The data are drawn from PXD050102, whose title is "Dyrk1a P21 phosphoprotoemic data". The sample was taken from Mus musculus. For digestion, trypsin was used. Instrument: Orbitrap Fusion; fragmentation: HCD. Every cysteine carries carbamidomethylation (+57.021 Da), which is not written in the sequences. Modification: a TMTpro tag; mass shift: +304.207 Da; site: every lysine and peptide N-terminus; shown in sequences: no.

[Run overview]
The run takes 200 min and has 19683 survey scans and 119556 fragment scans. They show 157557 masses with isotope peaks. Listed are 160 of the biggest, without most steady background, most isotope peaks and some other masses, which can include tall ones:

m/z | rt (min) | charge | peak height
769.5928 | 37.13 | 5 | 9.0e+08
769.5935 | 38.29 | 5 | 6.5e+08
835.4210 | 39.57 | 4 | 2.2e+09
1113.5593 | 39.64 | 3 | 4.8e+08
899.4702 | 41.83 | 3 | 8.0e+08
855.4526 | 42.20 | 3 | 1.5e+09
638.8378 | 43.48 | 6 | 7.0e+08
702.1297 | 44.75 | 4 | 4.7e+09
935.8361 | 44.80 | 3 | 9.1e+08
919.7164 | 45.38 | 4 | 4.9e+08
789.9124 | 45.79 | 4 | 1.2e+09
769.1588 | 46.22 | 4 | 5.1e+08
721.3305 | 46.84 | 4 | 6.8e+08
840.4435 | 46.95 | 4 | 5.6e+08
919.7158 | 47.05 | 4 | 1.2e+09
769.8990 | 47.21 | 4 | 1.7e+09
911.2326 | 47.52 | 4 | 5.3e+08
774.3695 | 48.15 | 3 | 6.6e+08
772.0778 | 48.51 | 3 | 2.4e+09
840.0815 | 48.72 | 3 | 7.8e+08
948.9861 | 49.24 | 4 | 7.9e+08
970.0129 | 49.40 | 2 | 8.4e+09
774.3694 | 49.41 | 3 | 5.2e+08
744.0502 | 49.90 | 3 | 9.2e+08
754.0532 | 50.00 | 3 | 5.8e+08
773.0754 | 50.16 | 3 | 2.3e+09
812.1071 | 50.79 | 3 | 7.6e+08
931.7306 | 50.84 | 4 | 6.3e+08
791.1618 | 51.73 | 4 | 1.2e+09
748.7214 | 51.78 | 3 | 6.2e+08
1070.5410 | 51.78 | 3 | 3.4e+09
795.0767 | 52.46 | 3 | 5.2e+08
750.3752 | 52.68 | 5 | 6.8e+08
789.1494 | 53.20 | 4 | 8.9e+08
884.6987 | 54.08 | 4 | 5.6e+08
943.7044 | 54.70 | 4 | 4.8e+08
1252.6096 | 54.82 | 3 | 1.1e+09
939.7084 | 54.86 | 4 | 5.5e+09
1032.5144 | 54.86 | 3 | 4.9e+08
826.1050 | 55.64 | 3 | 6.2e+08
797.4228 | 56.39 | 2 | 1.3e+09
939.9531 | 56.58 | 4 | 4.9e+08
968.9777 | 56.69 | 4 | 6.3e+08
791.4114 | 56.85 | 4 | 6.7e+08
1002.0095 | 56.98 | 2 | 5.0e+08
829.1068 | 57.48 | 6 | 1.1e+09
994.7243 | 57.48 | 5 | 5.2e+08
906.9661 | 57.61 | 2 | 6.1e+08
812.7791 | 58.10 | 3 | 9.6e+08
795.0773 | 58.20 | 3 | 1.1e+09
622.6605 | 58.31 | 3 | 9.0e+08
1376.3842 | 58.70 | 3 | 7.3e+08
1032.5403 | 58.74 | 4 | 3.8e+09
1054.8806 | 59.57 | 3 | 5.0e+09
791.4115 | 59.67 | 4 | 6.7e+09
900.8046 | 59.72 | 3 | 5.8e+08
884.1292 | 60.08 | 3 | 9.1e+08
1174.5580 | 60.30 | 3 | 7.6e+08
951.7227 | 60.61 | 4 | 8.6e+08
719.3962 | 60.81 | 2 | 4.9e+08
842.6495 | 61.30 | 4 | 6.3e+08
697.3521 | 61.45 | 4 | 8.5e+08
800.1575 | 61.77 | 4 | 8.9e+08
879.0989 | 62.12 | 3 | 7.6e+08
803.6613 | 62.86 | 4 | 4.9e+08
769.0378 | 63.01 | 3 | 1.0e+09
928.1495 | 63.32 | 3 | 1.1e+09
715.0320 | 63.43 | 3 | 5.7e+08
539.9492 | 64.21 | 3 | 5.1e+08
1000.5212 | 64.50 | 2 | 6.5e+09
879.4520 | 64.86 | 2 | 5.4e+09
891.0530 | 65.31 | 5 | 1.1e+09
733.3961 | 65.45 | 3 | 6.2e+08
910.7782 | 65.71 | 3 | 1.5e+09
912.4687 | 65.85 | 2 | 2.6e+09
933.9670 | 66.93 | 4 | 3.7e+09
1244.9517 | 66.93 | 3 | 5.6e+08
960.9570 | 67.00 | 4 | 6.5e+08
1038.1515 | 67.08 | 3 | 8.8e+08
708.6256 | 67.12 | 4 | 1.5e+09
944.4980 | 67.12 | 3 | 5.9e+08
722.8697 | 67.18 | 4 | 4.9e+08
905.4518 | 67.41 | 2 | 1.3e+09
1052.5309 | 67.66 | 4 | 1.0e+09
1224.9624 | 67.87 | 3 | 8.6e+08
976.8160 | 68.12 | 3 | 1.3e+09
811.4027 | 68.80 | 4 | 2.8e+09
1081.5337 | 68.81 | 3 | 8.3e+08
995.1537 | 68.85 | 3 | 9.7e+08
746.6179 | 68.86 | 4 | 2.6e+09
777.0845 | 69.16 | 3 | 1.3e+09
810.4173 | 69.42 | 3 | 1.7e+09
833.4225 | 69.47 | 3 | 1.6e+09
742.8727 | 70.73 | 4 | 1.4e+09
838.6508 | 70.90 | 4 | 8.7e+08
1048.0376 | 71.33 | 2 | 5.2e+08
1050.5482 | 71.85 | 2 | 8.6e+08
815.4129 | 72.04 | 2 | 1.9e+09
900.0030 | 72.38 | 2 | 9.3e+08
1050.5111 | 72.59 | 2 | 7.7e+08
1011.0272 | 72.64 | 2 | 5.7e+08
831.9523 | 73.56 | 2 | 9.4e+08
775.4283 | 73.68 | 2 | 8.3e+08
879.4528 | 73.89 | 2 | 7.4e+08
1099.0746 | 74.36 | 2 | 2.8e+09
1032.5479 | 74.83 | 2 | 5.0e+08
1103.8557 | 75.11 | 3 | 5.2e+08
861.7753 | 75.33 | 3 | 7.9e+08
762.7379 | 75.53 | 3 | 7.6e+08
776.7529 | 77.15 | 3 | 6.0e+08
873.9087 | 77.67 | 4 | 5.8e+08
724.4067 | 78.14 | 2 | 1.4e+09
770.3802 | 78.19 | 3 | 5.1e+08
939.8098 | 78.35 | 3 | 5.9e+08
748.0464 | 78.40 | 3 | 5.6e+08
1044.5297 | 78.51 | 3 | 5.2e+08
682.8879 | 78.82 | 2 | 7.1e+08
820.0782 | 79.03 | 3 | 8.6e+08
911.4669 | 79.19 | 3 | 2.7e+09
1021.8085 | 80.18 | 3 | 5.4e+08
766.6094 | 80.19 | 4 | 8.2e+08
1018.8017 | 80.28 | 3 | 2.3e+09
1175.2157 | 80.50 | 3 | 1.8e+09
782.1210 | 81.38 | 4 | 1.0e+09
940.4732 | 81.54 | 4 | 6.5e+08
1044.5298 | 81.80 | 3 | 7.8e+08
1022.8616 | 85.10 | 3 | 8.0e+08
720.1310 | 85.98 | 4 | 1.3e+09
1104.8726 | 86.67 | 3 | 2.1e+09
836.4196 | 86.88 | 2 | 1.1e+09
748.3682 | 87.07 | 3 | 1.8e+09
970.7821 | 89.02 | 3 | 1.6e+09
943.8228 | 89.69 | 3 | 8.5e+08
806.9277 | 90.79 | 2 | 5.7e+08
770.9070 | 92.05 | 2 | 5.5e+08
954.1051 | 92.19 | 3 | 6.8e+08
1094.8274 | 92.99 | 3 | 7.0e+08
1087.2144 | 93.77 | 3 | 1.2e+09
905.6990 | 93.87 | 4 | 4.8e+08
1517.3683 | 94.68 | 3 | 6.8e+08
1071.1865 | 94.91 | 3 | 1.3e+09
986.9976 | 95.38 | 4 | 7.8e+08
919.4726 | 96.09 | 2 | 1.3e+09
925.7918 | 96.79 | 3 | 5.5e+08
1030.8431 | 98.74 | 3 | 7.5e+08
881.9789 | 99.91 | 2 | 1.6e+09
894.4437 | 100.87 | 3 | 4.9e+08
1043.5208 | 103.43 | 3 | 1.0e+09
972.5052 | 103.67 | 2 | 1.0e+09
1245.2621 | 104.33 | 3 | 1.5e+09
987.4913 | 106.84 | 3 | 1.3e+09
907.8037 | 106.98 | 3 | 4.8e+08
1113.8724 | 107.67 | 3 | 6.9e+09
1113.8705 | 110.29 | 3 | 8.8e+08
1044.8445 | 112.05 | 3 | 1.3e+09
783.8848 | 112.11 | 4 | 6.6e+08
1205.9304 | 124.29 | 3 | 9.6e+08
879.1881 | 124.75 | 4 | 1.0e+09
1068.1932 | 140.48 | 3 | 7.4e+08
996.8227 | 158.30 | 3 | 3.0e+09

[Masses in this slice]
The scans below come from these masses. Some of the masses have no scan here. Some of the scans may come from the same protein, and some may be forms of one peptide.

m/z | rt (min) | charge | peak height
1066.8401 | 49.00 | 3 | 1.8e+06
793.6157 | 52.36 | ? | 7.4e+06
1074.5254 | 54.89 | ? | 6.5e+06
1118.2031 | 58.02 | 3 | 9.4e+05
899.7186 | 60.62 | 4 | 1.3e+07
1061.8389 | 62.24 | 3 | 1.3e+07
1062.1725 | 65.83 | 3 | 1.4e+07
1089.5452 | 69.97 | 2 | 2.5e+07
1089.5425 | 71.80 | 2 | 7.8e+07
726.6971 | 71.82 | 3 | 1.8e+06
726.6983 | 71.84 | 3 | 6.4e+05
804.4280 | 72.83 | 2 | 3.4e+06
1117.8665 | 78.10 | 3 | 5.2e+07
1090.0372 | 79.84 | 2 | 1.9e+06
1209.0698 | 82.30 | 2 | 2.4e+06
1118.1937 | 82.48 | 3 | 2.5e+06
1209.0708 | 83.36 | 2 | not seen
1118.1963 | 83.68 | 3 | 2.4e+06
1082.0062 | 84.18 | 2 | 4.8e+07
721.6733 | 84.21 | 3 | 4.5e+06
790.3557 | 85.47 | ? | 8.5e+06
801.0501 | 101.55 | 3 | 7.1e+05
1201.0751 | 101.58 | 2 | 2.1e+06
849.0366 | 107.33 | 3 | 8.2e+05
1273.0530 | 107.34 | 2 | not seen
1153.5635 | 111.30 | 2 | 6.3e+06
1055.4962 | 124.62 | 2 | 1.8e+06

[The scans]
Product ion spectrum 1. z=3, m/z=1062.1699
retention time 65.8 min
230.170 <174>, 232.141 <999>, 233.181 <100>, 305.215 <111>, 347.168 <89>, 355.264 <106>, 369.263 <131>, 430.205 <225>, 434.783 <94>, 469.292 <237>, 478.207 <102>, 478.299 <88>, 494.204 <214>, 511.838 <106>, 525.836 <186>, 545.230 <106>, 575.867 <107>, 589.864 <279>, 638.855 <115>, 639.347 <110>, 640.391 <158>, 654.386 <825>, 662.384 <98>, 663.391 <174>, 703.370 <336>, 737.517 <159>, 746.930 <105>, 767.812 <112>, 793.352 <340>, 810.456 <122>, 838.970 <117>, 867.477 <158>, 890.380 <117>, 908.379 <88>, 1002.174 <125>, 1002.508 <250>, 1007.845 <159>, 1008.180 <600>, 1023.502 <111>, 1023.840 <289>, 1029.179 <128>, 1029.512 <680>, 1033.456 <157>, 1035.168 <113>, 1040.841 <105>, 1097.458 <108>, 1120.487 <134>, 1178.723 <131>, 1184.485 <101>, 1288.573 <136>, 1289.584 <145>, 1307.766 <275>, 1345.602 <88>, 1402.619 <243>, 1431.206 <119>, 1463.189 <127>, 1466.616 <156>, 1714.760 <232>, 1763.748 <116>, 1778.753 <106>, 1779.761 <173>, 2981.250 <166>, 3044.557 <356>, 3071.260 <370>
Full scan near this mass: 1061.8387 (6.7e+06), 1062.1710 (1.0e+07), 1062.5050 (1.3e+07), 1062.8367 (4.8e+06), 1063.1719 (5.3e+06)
Leading candidate: KMS(ph)LQEPSQGGPASSSNSLDM(ox)NGR as its M+2 isotope [25%]; or none of these [75%]
Assigned peaks: y2 at 232.14 | tag ion at 305.22 | b1++ at 369.26 | b2++ at 434.78 | b3-H3PO4++ at 469.29 | b4-H3PO4++ at 525.84 | b5-H3PO4++ at 589.86 | b5++ at 638.86 | b6-H3PO4++ at 654.39 | b6++ at 703.37 | b1 at 737.52 | b9-H3PO4++ at 810.46 | b10-H3PO4++ at 838.97 | b11-H3PO4++ at 867.48 | b5-H3PO4 at 1178.72 | b6-H3PO4 at 1307.77

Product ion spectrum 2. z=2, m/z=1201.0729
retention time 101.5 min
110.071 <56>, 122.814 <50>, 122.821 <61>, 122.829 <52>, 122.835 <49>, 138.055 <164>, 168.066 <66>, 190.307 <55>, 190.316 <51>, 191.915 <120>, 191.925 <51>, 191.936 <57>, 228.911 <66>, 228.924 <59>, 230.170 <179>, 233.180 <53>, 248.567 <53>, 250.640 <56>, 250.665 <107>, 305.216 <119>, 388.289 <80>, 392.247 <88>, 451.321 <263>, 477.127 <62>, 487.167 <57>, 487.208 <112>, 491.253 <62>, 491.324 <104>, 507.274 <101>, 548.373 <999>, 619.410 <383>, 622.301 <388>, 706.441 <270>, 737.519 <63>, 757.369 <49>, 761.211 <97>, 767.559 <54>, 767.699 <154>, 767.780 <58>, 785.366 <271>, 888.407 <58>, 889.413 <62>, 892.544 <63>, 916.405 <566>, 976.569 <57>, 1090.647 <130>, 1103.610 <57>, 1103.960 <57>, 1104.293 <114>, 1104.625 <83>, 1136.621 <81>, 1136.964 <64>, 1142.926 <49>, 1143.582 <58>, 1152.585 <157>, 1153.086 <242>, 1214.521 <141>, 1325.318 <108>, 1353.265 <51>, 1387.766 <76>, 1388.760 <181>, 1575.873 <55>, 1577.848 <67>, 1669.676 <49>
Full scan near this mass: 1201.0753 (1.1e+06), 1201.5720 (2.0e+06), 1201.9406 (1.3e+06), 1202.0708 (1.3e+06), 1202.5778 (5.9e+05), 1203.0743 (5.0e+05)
Leading candidate: SDDYMPMS(ph)PTSVSAPK [99%]
Assigned peaks: tag ion at 305.22 | b1 at 392.25 | y1 at 451.32 | b2 at 507.27 | y2 at 548.37 | y3 at 619.41 | b3 at 622.30 | y4 at 706.44 | a4 at 757.37 | b4 at 785.37 | a5 at 888.41 | a5 13C at 889.41 | y6 at 892.54 | b5 at 916.41 | y7-NH3 at 976.57 | y8 at 1090.65 | y11-H3PO4 at 1387.77

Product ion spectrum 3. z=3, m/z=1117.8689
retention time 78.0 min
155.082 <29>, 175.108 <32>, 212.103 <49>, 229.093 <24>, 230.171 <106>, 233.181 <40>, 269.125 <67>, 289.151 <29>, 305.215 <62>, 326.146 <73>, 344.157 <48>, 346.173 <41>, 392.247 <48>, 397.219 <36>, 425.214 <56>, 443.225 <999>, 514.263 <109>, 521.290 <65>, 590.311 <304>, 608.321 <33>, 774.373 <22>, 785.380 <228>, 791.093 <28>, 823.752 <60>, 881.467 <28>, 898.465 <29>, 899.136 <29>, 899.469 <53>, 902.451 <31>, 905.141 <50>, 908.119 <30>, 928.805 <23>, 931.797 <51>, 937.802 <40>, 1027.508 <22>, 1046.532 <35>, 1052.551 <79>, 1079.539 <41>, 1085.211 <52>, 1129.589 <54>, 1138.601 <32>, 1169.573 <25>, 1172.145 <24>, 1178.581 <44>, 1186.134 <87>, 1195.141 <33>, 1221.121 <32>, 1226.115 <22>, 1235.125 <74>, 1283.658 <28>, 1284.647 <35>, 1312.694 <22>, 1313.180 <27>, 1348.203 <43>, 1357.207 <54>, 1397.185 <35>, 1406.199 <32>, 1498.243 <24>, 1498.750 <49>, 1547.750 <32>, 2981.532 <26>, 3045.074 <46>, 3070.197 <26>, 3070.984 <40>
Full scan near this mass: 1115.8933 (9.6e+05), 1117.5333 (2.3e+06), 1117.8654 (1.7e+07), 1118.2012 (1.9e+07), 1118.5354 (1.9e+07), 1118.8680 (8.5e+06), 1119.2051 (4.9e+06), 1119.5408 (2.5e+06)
Leading candidate: SESPT(ph)CKS(ph)CKSELPSSAPGGGGV [80%]; or SES(ph)PTCKS(ph)CKSELPSSAPGGGGV [5%]; or SESPTCKS(ph)CKS(ph)ELPSSAPGGGGV [5%]
Assigned peaks for the first candidate: int. PG at 155.08 | y2 at 175.11 | int. PGG at 212.10 | int. GGGG at 229.09 | int. PGGG at 269.13 | y4 at 289.15 | tag ion at 305.22 | int. PGGGG at 326.15 | y5 at 346.17 | b1 at 392.25 | y6 at 443.23 | y7 at 514.26 | b2 at 521.29 | b3-H2O at 590.31 | b3 at 608.32 | b8-H3PO4++ at 774.37 | y10 at 785.38 | y11 at 898.47 | y12 at 1027.51 | parent-H3PO4+++ at 1085.21 | b12-H3PO4++ at 1178.58 | b13-H3PO4++ at 1235.13 | b14-H3PO4++ at 1283.66 | b17-H3PO4++ at 1406.20 | b8-H3PO4 at 1547.75

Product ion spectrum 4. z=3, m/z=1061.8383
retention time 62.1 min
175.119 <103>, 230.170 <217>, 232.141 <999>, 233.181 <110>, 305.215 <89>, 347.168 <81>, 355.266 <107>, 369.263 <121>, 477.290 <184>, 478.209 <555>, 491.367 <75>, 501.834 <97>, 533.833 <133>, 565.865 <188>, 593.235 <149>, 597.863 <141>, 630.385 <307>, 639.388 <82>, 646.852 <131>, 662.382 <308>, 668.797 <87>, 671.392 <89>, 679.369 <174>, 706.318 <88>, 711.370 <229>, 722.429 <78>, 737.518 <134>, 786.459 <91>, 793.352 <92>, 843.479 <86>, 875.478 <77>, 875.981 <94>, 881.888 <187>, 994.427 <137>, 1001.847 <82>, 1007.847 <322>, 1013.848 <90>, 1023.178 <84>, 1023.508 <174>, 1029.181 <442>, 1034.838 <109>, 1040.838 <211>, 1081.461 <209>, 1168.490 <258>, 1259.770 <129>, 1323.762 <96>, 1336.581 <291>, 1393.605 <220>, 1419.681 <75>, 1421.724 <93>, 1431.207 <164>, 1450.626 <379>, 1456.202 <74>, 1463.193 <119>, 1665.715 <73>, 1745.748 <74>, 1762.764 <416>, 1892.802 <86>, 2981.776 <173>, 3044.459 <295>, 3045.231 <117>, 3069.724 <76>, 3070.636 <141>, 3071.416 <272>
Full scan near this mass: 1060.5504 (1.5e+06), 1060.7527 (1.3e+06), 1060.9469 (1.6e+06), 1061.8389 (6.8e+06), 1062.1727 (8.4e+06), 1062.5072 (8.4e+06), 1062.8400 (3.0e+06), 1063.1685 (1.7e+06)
Leading candidate: KM(ox)S(ph)LQEPSQGGPASSSNSLDMN(deam)GR [90%]
Assigned peaks: y1 at 175.12 | y2 at 232.14 | tag ion at 305.22 | y3 at 347.17 | b1++ at 369.26 | b3-H3PO4++ at 477.29 | y4 at 478.21 | b4-H3PO4++ at 533.83 | y5 at 593.24 | b5-H3PO4++ at 597.86 | b5++ at 646.85 | b6-H3PO4++ at 662.38 | y13++ at 668.80 | y6 at 706.32 | b6++ at 711.37 | b1 at 737.52 | y7 at 793.35 | b11-H3PO4++ at 875.48 | b11-H3PO4++ 13C at 875.98 | y18++ at 881.89 | y9 at 994.43 | parent-H3PO4+++ at 1029.18 | y10 at 1081.46 | y11 at 1168.49 | b6-H3PO4 at 1323.76 | y13 at 1336.58 | y14 at 1393.61 | y15 at 1450.63 | b23-H3PO4++ at 1456.20 | y17 at 1665.72 | y18-NH3 at 1745.75 | y18 at 1762.76

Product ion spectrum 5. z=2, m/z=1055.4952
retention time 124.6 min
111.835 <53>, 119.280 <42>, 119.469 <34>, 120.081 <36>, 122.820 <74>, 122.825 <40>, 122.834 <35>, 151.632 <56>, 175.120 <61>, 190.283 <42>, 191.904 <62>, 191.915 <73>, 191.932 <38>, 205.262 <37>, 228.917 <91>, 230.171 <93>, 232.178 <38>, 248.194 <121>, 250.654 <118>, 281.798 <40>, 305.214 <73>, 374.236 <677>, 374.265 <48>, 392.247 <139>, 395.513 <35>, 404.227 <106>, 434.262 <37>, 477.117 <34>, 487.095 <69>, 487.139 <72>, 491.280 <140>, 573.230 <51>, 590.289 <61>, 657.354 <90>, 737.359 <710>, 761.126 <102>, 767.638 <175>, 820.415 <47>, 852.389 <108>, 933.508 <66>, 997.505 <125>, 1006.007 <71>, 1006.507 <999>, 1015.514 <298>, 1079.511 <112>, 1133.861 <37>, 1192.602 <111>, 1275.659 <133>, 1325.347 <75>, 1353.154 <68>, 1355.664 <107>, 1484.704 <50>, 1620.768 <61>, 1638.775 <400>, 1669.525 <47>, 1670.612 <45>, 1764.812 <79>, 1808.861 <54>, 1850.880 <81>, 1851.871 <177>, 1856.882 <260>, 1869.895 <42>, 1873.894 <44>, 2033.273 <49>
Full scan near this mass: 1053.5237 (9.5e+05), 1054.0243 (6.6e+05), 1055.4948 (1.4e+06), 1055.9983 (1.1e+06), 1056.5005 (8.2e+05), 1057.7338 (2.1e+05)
Leading candidate: S(ph)PGEYINIDFGEAGTR [99%]
Assigned peaks: imm F at 120.08 | y1 at 175.12 | tag ion at 305.21 | y4 at 404.23 | y6 at 590.29 | b4-H3PO4 at 657.35 | y7 at 737.36 | b5-H3PO4 at 820.42 | y8 at 852.39 | b6-H3PO4 at 933.51 | parent-H3PO4++ at 1006.51 | y10 at 1079.51 | y11 at 1192.60 | b9-H3PO4 at 1275.66 | y12 at 1355.66 | y13 at 1484.70 | y15-H2O at 1620.77 | y15 at 1638.78

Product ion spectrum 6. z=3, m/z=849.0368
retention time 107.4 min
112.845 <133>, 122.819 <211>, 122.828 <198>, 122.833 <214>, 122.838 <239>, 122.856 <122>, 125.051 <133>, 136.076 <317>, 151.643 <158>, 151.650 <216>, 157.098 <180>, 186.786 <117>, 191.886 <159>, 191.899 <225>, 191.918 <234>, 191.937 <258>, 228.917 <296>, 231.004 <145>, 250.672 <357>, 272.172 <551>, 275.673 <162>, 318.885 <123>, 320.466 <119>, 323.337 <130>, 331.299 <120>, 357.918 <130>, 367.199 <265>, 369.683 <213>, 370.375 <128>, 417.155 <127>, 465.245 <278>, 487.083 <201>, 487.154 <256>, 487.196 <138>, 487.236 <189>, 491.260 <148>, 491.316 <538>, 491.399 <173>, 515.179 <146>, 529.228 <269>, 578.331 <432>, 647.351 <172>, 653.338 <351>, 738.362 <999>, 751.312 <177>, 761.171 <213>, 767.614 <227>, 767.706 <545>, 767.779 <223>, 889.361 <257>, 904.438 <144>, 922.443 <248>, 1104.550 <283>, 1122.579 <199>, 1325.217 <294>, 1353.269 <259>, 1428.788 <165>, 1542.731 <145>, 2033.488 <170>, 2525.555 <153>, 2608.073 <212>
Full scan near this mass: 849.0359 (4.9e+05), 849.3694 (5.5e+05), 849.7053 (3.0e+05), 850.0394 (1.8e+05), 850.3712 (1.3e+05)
Leading candidate: CICPSLSYSPASS(ph)PQSS(ph)PR [60%]; or CICPSLSYS(ph)PASSPQSS(ph)PR [10%]; or CICPSLSYSPAS(ph)SPQSS(ph)PR [5%]; or CICPSLSYSPASS(ph)PQS(ph)SPR [5%]; or none of these [20%]
Assigned peaks for the first candidate: imm Y at 136.08 | y2 at 272.17 | b1 at 465.25 | b2 at 578.33 | y6-H3PO4 at 653.34 | b3 at 738.36 | y6 at 751.31 | b5-H2O at 904.44 | b5 at 922.44 | b7-H2O at 1104.55

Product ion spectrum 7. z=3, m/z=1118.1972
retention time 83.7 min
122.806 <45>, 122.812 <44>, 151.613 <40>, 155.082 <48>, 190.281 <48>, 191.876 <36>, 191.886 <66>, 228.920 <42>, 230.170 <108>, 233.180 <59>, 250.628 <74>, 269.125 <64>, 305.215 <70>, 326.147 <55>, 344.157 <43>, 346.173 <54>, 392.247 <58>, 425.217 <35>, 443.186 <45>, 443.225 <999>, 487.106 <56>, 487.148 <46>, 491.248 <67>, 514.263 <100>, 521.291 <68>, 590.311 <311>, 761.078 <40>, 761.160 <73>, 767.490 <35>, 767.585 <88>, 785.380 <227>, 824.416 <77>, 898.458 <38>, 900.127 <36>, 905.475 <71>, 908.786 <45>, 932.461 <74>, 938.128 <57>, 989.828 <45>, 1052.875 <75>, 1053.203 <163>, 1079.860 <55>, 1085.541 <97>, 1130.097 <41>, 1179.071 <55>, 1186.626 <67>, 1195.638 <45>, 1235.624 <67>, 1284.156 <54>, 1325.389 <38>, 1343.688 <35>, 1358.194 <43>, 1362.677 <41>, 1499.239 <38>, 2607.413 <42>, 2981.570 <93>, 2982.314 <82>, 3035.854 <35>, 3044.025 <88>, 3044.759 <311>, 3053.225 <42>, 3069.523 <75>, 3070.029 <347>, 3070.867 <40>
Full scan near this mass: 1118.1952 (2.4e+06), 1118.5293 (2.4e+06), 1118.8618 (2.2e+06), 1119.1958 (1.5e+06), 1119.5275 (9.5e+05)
Leading candidate: SES(ph)PTCKS(ph)CKSELPSSAPGGGGV as its M+1 isotope [35%]; or SES(ph)PTCKSCKS(ph)ELPSSAPGGGGV as its M+1 isotope [35%]; or SES(ph)PT(ph)CKSCKSELPSSAPGGGGV as its M+1 isotope [15%]; or none of these [15%]
Assigned peaks for the first candidate: int. PGGG at 269.13 | tag ion at 305.22 | int. PGGGG at 326.15 | y5 at 346.17 | b1 at 392.25 | y6 at 443.23 | y7 at 514.26 | b2 at 521.29 | b3-H3PO4 at 590.31 | y10 at 785.38 | y11 at 898.46

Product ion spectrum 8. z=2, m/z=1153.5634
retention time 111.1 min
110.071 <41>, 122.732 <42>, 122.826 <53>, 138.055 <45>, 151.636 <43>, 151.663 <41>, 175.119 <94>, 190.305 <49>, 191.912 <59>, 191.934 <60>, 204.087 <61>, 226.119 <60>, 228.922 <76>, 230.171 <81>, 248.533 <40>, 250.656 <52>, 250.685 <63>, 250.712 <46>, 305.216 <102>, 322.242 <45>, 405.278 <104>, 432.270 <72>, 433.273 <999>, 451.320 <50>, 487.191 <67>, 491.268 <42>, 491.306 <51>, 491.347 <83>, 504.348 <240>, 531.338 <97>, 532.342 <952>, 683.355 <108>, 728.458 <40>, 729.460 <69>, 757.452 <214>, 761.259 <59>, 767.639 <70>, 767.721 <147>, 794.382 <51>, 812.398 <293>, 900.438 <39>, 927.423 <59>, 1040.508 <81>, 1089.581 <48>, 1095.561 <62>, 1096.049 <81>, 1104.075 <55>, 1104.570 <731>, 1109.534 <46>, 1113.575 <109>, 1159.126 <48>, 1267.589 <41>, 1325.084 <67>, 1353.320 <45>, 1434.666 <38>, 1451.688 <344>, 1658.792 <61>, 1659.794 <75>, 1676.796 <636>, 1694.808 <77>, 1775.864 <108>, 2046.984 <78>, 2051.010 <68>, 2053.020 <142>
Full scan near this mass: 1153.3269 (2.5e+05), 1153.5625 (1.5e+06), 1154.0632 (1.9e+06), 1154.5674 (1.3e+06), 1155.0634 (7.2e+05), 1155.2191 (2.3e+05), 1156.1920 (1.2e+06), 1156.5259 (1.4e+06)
Leading candidate: QVPQPSSAS(ph)LDEYTLMR [85%]; or QVPQPSS(ph)ASLDEYTLMR [10%]
Assigned peaks for the first candidate: y1 at 175.12 | int. PQ at 226.12 | tag ion at 305.22 | a1 at 405.28 | b1 at 433.27 | a2 at 504.35 | b2 at 532.34 | y5 at 683.36 | a4 at 729.46 | b4 at 757.45 | y6-H2O at 794.38 | y6 at 812.40 | y7 at 927.42 | y8 at 1040.51 | parent-H3PO4++ at 1104.57 | y9-H3PO4 at 1109.53 | y11-H3PO4 at 1267.59 | y13-H3PO4 at 1451.69 | y15-H3PO4 at 1676.80 | y16-H3PO4 at 1775.86

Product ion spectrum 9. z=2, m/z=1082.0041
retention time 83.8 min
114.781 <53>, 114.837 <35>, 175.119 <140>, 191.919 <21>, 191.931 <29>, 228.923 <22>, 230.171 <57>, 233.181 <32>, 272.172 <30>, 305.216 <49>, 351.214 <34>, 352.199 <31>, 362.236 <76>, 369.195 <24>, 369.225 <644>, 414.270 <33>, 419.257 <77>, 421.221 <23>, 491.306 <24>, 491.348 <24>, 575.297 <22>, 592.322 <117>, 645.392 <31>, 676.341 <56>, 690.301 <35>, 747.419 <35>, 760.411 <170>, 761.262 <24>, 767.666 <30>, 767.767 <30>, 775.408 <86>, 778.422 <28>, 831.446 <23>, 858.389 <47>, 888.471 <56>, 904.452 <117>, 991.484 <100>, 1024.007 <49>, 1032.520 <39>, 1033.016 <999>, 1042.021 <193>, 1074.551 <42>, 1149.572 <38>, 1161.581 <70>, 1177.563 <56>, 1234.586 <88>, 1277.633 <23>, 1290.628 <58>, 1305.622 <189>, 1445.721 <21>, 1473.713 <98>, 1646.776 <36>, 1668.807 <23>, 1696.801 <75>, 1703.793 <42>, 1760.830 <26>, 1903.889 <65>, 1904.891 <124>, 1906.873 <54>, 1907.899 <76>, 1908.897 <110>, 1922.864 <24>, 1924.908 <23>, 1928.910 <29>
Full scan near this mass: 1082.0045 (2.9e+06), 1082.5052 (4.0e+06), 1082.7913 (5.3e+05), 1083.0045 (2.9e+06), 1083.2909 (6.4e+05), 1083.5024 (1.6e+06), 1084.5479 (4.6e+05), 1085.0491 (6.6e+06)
Leading candidate: GGPCVESWGAPAPGS(ph)PPR [99%]
Assigned peaks: y1 at 175.12 | y2 at 272.17 | tag ion at 305.22 | y3-H2O at 351.21 | y3-NH3 at 352.20 | b1 at 362.24 | y3 at 369.23 | b2 at 419.26 | y6-H3PO4 at 592.32 | b4 at 676.34 | y6 at 690.30 | a5 at 747.42 | y8-H3PO4 at 760.41 | b5 at 775.41 | y9-H3PO4 at 831.45 | y8 at 858.39 | y10-H3PO4 at 888.47 | b6 at 904.45 | b7 at 991.48 | parent-H3PO4++ at 1033.02 | y11-H3PO4 at 1074.55 | a8 at 1149.57 | y12-H3PO4 at 1161.58 | b8 at 1177.56 | b9 at 1234.59 | a10 at 1277.63 | y13-H3PO4 at 1290.63 | b10 at 1305.62 | a12 at 1445.72 | b12 at 1473.71 | y16-H3PO4 at 1646.78 | b15-H3PO4 at 1696.80 | y17-H3PO4 at 1703.79

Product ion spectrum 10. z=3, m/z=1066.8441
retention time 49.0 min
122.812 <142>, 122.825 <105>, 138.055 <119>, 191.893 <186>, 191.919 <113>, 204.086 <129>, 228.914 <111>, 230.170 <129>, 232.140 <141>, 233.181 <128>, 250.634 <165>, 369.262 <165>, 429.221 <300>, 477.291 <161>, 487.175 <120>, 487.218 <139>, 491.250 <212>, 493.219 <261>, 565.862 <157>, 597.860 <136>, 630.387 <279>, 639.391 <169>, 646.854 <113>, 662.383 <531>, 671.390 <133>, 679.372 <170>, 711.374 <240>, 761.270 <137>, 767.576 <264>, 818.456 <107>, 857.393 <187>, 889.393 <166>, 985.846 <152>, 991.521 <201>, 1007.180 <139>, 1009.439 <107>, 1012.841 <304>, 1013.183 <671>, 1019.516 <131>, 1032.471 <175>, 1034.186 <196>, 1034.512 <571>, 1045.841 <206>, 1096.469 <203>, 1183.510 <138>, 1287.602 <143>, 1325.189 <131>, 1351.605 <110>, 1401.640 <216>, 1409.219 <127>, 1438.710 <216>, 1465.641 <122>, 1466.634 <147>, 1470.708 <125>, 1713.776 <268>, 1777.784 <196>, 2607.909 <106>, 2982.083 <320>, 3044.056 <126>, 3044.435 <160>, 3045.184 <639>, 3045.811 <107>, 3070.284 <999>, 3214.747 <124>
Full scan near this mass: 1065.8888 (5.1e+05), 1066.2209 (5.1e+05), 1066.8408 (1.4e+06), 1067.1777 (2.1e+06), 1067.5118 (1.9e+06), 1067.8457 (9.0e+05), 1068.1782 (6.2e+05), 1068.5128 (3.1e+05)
Relative to scan 4, the neutral mass is about 15.02 Da heavier. Recurring here: that scan's b1++, b5++, b6++ and y2. Shifted by that mass: scan 4's y4 to 493.22, y9 to 1009.44, y10 to 1096.47, y11 to 1183.51, y13 to 1351.61.
Leading candidate: KM(ox)S(ph)LQEPSQGGPASSSNSLDM(ox)NGR [90%]
Assigned peaks: y2 at 232.14 | b1++ at 369.26 | y4-CH4SO at 429.22 | b3-H3PO4++ at 477.29 | y4 at 493.22 | b5-H3PO4++ at 597.86 | b5++ at 646.85 | b6-H3PO4++ at 662.38 | b6++ at 711.37 | b9-H3PO4++ at 818.46 | y18-CH4SO++ at 857.39 | y18++ at 889.39 | y9 at 1009.44 | y10-CH4SO at 1032.47 | parent-H3PO4+++ at 1034.19 | b3-NH3 at 1034.51 | y10 at 1096.47 | y11 at 1183.51 | y13-CH4SO at 1287.60 | y13 at 1351.61 | y15-CH4SO at 1401.64 | y15 at 1465.64 | y15 13C at 1466.63 | y18-CH4SO at 1713.78 | y18 at 1777.78

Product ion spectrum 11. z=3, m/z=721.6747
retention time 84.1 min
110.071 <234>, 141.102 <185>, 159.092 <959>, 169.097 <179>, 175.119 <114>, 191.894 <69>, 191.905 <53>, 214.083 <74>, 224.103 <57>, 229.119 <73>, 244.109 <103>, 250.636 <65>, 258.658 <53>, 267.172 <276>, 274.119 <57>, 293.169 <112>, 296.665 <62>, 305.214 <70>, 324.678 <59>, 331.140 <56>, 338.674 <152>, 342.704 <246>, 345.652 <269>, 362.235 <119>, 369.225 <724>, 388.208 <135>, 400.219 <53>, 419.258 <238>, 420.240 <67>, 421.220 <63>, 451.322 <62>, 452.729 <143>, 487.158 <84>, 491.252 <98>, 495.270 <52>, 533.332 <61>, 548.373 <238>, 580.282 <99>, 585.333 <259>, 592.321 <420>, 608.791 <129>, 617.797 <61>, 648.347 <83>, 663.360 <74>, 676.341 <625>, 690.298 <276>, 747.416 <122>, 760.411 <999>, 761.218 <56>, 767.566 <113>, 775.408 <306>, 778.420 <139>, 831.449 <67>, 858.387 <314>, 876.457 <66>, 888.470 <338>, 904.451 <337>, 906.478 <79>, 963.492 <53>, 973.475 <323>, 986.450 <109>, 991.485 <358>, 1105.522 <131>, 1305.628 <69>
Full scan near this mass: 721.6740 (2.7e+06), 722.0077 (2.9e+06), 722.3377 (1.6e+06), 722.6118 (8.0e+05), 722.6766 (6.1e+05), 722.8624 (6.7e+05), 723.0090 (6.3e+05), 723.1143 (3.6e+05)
The same neutral mass as scan 9, at another charge and at about the same time. Shared peaks include that scan's b5, b6, b7, b10, y1, y3, y6 and y8.
Leading candidate: GGPCVESWGAPAPGS(ph)PPR [99%]
Assigned peaks: int. AP-CO at 141.10 | imm W at 159.09 | int. AP at 169.10 | y1 at 175.12 | int. VE at 229.12 | int. WG at 244.11 | int. SW at 274.12 | y6-H3PO4++ at 296.67 | tag ion at 305.21 | int. SWG at 331.14 | y6++ at 345.65 | b1 at 362.24 | y3 at 369.23 | b2 at 419.26 | y5-H3PO4 at 495.27 | y6-H3PO4 at 592.32 | a4 at 648.35 | y7-H3PO4 at 663.36 | b4 at 676.34 | y6 at 690.30 | a5 at 747.42 | y8-H3PO4 at 760.41 | b5 at 775.41 | y9-H3PO4 at 831.45 | y8 at 858.39 | a6 at 876.46 | y10-H3PO4 at 888.47 | b6 at 904.45 | a7 at 963.49 | b7-H2O at 973.48 | y10 at 986.45 | b7 at 991.49 | b10 at 1305.63

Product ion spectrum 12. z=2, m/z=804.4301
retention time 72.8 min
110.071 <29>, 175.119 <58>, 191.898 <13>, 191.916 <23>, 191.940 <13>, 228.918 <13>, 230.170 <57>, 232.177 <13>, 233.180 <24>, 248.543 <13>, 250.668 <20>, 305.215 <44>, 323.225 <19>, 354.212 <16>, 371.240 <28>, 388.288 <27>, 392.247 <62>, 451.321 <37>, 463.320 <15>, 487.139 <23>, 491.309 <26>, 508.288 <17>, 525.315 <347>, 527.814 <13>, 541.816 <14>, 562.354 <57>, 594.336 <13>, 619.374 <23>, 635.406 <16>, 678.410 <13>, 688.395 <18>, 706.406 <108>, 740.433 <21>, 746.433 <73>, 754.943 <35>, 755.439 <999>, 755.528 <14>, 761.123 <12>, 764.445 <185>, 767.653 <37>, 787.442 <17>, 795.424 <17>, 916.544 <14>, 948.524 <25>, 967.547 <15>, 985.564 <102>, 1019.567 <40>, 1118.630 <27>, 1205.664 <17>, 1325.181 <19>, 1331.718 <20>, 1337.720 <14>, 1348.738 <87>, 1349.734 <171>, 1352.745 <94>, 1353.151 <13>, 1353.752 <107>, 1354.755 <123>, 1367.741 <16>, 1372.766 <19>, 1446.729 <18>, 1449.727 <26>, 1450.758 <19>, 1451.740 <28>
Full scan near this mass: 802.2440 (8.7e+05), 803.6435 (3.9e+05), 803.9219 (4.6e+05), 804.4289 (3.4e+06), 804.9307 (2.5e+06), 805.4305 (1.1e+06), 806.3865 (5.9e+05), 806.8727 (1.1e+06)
Leading candidate: SVAGSPLS(ph)PGPVR [99%]
Assigned peaks: y1 at 175.12 | tag ion at 305.22 | y3-NH3 at 354.21 | y3 at 371.24 | b1 at 392.25 | a2 at 463.32 | y5-NH3 at 508.29 | y5 at 525.32 | b3 at 562.35 | y6-H3PO4 at 594.34 | b4 at 619.37 | a5 at 678.41 | b5-H2O at 688.40 | b5 at 706.41 | parent-H3PO4++ at 755.44 | parent-H2O++ at 795.42 | b7 at 916.54 | y10-H3PO4 at 948.52 | b8-H3PO4 at 985.56 | y11-H3PO4 at 1019.57 | y12-H3PO4 at 1118.63

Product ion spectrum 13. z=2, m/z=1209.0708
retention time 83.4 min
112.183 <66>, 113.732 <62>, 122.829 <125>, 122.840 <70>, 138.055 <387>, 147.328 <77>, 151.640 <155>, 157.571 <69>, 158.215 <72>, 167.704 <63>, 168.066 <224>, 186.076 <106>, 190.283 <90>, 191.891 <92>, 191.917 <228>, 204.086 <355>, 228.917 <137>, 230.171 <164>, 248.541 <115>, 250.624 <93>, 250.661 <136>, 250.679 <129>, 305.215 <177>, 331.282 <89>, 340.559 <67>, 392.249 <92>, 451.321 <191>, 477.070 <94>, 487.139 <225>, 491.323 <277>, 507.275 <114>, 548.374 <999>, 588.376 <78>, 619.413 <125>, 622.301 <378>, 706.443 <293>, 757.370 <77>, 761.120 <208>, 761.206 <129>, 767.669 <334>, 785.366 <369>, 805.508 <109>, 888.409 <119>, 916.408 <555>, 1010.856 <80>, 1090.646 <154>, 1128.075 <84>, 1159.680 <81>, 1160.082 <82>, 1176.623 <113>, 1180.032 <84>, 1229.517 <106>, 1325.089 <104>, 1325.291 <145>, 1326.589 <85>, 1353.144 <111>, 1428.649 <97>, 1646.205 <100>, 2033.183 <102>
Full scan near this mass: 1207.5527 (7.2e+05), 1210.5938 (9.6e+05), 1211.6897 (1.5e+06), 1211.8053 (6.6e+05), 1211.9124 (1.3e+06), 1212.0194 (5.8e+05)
Relative to scan 2, the neutral mass is about 16.00 Da heavier. The peaks in common include scan 2's b3, b4, b5, y1, y2, y3, y4 and y8.
Leading candidate: SDDYMPM(ox)S(ph)PTSVSAPK [98%]
Assigned peaks: tag ion at 305.22 | b1 at 392.25 | y1 at 451.32 | b2 at 507.28 | y2 at 548.37 | y3 at 619.41 | b3 at 622.30 | y4 at 706.44 | a4 at 757.37 | b4 at 785.37 | y5 at 805.51 | a5 at 888.41 | b5 at 916.41 | y8 at 1090.65 | parent-H3PO4++ at 1160.08 | b8-H3PO4 at 1229.52

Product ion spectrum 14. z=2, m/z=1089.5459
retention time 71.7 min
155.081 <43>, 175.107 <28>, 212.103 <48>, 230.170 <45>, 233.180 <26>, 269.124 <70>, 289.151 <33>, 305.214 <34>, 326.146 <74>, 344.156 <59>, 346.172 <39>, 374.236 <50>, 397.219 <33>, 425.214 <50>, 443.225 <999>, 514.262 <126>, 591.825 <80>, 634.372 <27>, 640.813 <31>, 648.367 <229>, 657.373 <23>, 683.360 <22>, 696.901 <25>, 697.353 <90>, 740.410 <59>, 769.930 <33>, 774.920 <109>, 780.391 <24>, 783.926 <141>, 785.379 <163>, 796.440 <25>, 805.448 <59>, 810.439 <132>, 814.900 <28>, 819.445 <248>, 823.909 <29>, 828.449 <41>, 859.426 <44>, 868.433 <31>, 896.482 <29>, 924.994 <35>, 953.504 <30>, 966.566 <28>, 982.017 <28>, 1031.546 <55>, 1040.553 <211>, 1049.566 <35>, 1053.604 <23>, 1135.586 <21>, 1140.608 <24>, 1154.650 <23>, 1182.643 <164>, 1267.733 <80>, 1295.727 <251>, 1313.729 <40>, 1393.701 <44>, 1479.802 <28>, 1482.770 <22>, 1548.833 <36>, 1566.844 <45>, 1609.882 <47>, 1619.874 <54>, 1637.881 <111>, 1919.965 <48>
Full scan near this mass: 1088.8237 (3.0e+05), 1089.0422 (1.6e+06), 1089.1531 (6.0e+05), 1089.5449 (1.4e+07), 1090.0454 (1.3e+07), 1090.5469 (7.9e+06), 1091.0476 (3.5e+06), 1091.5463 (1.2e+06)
Leading candidate: S(ph)CKSELPSSAPGGGGV [98%]
Assigned peaks: int. PG at 155.08 | y2 at 175.11 | int. PGG at 212.10 | int. PGGG at 269.12 | y4 at 289.15 | tag ion at 305.21 | int. PGGGG at 326.15 | y5 at 346.17 | y6 at 443.23 | y7 at 514.26 | b8-H3PO4++ at 740.41 | b8-H2O++ at 780.39 | b9-H3PO4++ at 783.93 | y10 at 785.38 | b10-H3PO4++ at 819.45 | b9-H2O++ at 823.91 | b10-H2O++ at 859.43 | b10++ at 868.43 | b12-H3PO4++ at 896.48 | b13-H3PO4++ at 924.99 | b14-H3PO4++ at 953.50 | b3-H3PO4 at 966.57 | b15-H3PO4++ at 982.02 | parent-H3PO4++ at 1040.55 | b4-H3PO4 at 1053.60 | b5-H3PO4 at 1182.64 | b6-H3PO4 at 1295.73 | b6 at 1393.70 | b8-H3PO4 at 1479.80 | b9-H3PO4 at 1566.84 | b10-H3PO4 at 1637.88

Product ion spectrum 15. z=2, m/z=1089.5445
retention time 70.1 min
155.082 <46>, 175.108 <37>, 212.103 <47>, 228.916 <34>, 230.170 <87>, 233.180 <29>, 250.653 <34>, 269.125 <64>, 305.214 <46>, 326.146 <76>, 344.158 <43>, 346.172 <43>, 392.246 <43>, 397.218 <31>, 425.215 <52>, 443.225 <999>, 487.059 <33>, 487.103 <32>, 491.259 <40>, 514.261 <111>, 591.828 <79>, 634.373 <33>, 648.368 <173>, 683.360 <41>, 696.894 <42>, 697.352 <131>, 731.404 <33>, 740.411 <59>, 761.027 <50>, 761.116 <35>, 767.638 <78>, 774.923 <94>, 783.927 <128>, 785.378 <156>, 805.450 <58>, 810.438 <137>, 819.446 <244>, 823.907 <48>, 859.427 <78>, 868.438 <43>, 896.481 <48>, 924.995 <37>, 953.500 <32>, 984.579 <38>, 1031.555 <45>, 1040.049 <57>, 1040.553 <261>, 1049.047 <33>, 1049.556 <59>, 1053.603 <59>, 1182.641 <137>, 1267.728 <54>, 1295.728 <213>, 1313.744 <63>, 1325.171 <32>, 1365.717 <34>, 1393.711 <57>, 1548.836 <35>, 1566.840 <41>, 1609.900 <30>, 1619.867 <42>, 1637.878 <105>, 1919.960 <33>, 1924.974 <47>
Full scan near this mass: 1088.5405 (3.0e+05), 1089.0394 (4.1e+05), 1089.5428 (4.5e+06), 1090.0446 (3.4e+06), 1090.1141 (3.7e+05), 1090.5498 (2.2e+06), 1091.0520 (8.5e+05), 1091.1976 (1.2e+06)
The same precursor as scan 14, but 2 min earlier. A modification may sit on another residue here, which would move the fragments between the two sites. The peaks in common include scan 14's b6, b10++, y2, y5, y6, y7 and y10.
Leading candidate: SCKS(ph)ELPSSAPGGGGV [99%]
Assigned peaks: int. PG at 155.08 | y2 at 175.11 | int. PGG at 212.10 | int. PGGG at 269.13 | tag ion at 305.21 | int. PGGGG at 326.15 | y5 at 346.17 | b1 at 392.25 | y6 at 443.23 | y7 at 514.26 | b8-H3PO4++ at 740.41 | b9-H3PO4++ at 783.93 | y10 at 785.38 | b10-H3PO4++ at 819.45 | b9-H2O++ at 823.91 | b10-H2O++ at 859.43 | b10++ at 868.44 | b12-H3PO4++ at 896.48 | b13-H3PO4++ at 925.00 | b14-H3PO4++ at 953.50 | b3 at 984.58 | parent-H3PO4++ at 1040.55 | b4-H3PO4 at 1053.60 | b5-H3PO4 at 1182.64 | b6-H3PO4 at 1295.73 | a6 at 1365.72 | b6 at 1393.71 | b9-H3PO4 at 1566.84 | b10-H3PO4 at 1637.88

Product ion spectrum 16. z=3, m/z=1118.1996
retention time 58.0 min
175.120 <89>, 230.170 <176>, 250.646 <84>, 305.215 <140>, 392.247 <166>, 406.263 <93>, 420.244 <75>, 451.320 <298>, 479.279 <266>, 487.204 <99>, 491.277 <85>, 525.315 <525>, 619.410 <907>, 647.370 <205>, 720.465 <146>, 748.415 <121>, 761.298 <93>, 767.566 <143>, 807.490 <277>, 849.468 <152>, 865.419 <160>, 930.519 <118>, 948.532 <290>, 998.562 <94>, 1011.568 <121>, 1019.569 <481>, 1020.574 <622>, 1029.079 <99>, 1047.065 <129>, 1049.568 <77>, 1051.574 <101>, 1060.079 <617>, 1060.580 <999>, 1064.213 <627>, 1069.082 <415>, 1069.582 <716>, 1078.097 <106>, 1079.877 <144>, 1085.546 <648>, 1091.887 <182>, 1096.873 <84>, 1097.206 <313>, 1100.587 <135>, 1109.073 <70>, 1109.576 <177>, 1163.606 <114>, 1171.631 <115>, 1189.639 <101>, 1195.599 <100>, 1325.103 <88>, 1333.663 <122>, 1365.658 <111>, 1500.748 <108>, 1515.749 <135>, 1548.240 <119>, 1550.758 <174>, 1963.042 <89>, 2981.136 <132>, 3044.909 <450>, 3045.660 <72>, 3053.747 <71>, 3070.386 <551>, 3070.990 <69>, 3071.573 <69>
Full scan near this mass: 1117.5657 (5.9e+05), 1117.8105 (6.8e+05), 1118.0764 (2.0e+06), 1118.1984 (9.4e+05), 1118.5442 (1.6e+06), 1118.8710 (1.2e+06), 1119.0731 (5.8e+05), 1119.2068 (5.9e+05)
Leading candidate: TASEGDGGAAGGAGTAGGRPM(ox)SVAGSPLS(ph)PGPVR [50%]; or TASEGDGGAAGGAGTAGGRPM(ox)SVAGS(ph)PLSPGPVR [10%]; or none of these [40%]
Assigned peaks for the first candidate: y1 at 175.12 | tag ion at 305.22 | b1 at 406.26 | y5 at 525.32 | b6 at 865.42 | y10-H3PO4 at 948.53 | y11-H3PO4 at 1019.57 | parent-H3PO4+++ at 1085.55 | parent-CH4SO+++ at 1096.87 | parent-CH4SO+++ 13C at 1097.21 | y28-H3PO4++ at 1195.60 | b29-H3PO4++ at 1365.66

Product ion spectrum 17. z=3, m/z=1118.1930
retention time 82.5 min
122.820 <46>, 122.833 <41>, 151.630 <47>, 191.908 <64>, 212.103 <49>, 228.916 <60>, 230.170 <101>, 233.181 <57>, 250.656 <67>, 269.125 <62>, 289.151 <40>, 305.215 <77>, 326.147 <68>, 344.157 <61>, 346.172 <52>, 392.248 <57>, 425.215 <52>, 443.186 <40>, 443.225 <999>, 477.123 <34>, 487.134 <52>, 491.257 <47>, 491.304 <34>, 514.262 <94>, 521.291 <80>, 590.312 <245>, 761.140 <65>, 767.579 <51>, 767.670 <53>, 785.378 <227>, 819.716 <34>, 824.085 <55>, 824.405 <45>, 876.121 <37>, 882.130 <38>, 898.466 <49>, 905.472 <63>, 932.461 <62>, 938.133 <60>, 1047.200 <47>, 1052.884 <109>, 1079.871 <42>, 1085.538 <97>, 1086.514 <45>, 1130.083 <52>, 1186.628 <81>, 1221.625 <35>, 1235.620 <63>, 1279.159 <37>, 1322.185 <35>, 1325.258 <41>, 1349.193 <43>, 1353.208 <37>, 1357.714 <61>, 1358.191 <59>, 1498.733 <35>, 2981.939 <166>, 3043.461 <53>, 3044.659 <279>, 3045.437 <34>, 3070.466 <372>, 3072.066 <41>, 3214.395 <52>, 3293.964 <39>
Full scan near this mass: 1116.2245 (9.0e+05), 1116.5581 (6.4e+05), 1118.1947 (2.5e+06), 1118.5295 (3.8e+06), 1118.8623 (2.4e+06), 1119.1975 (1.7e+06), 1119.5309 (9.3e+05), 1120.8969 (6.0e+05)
Leading candidate: SES(ph)PTCKS(ph)CKSELPSSAPGGGGV as its M+1 isotope [35%]; or SES(ph)PTCKSCKS(ph)ELPSSAPGGGGV as its M+1 isotope [35%]; or SES(ph)PT(ph)CKSCKSELPSSAPGGGGV as its M+1 isotope [15%]; or none of these [15%]
Assigned peaks for the first candidate: int. PGG at 212.10 | int. PGGG at 269.13 | y4 at 289.15 | tag ion at 305.22 | int. PGGGG at 326.15 | y5 at 346.17 | b1 at 392.25 | y6 at 443.23 | y7 at 514.26 | b2 at 521.29 | b3-H3PO4 at 590.31 | y10 at 785.38 | y11 at 898.47 | b19-H2O at 3045.44

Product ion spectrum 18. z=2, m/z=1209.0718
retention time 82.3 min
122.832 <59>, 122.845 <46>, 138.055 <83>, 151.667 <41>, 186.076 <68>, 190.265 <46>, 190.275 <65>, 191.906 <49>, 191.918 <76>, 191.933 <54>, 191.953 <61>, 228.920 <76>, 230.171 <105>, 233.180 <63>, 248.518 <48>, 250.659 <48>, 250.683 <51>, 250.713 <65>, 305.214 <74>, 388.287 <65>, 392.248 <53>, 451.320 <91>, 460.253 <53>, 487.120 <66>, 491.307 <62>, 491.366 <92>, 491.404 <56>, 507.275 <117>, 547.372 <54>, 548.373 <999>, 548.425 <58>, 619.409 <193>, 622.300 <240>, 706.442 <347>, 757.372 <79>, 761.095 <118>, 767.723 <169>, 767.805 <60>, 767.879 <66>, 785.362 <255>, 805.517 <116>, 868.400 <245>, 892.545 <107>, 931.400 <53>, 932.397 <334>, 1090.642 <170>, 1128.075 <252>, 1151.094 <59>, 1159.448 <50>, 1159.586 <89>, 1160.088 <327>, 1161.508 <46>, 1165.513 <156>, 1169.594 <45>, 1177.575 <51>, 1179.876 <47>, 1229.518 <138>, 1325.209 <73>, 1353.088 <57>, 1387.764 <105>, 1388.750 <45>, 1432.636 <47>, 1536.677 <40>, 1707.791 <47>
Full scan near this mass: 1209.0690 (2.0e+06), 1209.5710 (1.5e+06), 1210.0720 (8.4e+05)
The same precursor as scan 13. A modification may sit on another residue here, which would move the fragments between the two sites. Recurring here: that scan's b3, b4, y1, y2, y3, y4, y5 and y8.
Leading candidate: SDDYM(ox)PMS(ph)PTSVSAPK [99%]
Assigned peaks: tag ion at 305.21 | b1 at 392.25 | y1 at 451.32 | b2 at 507.28 | y2 at 548.37 | y3 at 619.41 | b3 at 622.30 | y4 at 706.44 | a4 at 757.37 | b4 at 785.36 | y5 at 805.52 | b5-CH4SO at 868.40 | y6 at 892.55 | b5 at 932.40 | y8 at 1090.64 | parent-H3PO4++ at 1160.09 | b8-H3PO4 at 1229.52 | y11-H3PO4 at 1387.76

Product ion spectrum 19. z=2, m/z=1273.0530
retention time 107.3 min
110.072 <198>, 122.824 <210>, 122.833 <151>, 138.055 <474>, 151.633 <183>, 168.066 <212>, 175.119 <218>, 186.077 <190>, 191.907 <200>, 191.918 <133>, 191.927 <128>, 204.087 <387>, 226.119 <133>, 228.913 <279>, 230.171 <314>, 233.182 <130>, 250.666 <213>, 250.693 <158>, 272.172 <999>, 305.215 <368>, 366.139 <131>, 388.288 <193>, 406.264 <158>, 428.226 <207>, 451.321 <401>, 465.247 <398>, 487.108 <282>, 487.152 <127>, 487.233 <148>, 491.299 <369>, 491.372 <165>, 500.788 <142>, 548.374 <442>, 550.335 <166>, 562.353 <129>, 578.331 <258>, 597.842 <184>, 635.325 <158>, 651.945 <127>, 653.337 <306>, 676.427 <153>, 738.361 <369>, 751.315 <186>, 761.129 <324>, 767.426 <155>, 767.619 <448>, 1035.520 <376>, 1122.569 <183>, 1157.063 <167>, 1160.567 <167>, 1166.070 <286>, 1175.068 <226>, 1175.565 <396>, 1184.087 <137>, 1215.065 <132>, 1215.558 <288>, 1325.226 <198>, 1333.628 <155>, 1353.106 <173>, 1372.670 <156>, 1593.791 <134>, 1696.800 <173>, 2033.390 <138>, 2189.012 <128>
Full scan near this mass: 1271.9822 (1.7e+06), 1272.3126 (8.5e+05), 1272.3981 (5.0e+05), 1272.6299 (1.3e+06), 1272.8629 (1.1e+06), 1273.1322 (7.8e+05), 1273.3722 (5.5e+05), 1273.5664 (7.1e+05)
Leading candidate: CICPSLSYSPASS(ph)PQSS(ph)PR [80%]; or CICPSLSYSPAS(ph)SPQSS(ph)PR [5%]; or CICPSLSYSPASS(ph)PQS(ph)SPR [5%]
Assigned peaks for the first candidate: y1 at 175.12 | y2 at 272.17 | tag ion at 305.22 | y4-H3PO4 at 428.23 | b1 at 465.25 | a2 at 550.34 | b2 at 578.33 | y6-H3PO4 at 653.34 | b3 at 738.36 | y6 at 751.32 | b7 at 1122.57 | b9 at 1372.67 | b13-H3PO4 at 1696.80

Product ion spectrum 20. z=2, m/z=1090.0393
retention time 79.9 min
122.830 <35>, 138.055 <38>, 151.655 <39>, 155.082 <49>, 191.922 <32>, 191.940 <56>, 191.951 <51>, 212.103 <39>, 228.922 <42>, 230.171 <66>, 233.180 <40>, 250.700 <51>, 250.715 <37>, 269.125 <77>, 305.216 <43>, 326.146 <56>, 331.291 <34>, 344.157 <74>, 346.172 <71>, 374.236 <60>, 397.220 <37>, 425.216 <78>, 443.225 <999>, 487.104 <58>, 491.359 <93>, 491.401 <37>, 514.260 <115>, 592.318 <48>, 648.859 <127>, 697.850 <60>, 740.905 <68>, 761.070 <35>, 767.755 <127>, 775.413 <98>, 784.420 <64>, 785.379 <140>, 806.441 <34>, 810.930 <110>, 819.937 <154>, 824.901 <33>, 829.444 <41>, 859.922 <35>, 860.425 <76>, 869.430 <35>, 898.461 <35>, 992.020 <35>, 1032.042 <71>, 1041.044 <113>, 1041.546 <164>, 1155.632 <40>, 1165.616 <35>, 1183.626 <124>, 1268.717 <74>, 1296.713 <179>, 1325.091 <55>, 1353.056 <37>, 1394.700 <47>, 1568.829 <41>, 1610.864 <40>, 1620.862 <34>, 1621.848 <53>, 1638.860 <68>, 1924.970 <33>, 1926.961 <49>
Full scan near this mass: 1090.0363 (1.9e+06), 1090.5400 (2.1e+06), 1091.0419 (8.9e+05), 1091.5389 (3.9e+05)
Leading candidate: S(ph)CKSELPSSAPGGGGV as its M+1 isotope [60%]; or SCKS(ph)ELPSSAPGGGGV as its M+1 isotope [5%]; or none of these [35%]
Assigned peaks for the first candidate: int. PGG at 212.10 | int. PGGG at 269.13 | tag ion at 305.22 | int. PGGGG at 326.15 | y5 at 346.17 | y6 at 443.23 | y7 at 514.26 | y10 at 785.38 | b10-NH3++ at 859.92 | b10-NH3++ 13C at 860.43 | y11 at 898.46

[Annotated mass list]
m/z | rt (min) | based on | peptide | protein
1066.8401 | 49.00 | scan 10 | KM(ox)S(ph)LQEPSQGGPASSSNSLDM(ox)NGR | Camkk2
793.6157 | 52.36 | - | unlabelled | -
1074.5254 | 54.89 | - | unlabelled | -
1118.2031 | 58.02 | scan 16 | TASEGDGGAAGGAGTAGGRPM(ox)SVAGSPLS(ph)PGPVR (uncertain) | Irs2, if the peptide is right
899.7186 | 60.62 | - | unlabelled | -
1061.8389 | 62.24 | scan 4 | KM(ox)S(ph)LQEPSQGGPASSSNSLDMN(deam)GR | Camkk2
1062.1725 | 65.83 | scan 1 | KMS(ph)LQEPSQGGPASSSNSLDM(ox)NGR as its M+2 isotope (only a guess) | Camkk2, if the peptide is right
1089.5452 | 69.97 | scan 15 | SCKS(ph)ELPSSAPGGGGV | Fxyd7
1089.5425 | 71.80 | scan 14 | S(ph)CKSELPSSAPGGGGV | Fxyd7
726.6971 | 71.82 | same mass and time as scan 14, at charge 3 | S(ph)CKSELPSSAPGGGGV | Fxyd7
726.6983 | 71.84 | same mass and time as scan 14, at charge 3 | S(ph)CKSELPSSAPGGGGV | Fxyd7
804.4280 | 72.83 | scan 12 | SVAGSPLS(ph)PGPVR | Irs2
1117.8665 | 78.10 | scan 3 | SESPT(ph)CKS(ph)CKSELPSSAPGGGGV (site uncertain) | Fxyd7
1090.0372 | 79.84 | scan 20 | S(ph)CKSELPSSAPGGGGV as its M+1 isotope (uncertain) | Fxyd7, if the peptide is right
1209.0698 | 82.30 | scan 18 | SDDYM(ox)PMS(ph)PTSVSAPK | Irs2
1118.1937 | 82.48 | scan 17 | SES(ph)PTCKS(ph)CKSELPSSAPGGGGV as its M+1 isotope (site uncertain) | Fxyd7
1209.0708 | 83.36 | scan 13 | SDDYMPM(ox)S(ph)PTSVSAPK | Irs2
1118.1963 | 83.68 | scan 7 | SES(ph)PTCKS(ph)CKSELPSSAPGGGGV as its M+1 isotope (site uncertain) | Fxyd7
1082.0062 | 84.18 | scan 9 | GGPCVESWGAPAPGS(ph)PPR | Camkk2
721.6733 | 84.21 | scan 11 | GGPCVESWGAPAPGS(ph)PPR | Camkk2
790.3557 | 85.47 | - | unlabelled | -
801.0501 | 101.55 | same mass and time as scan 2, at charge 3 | SDDYMPMS(ph)PTSVSAPK | Irs2
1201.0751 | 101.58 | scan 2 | SDDYMPMS(ph)PTSVSAPK | Irs2
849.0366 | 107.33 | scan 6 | CICPSLSYSPASS(ph)PQSS(ph)PR (site uncertain) | Camkk2
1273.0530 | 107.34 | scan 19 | CICPSLSYSPASS(ph)PQSS(ph)PR (site uncertain) | Camkk2
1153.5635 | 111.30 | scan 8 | QVPQPSSAS(ph)LDEYTLMR (site uncertain) | Irs2
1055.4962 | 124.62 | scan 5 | S(ph)PGEYINIDFGEAGTR | Irs2

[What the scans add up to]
- Scans 2, 5, 8, 12, 13 and 18: 4 peptides of Insulin receptor substrate 2 (Irs2, P81122). These scans cover residues 381-393, 582-598, 668-683 and 907-922 of its 1321 residues. Scan 16 may belong here too.
- Scans 3, 7, 14, 15 and 17: 2 peptides of FXYD domain-containing ion transport regulator 7 (Fxyd7, P59648). These scans cover residues 58-80 of its 80 residues. Scan 20 may belong here too.
- Scans 4, 6, 9, 10, 11 and 19: 3 peptides of Calcium/calmodulin-dependent protein kinase kinase 2 (Camkk2, Q8C078). These scans cover residues 97-139 and 558-575 of its 588 residues. Scan 1 may belong here too.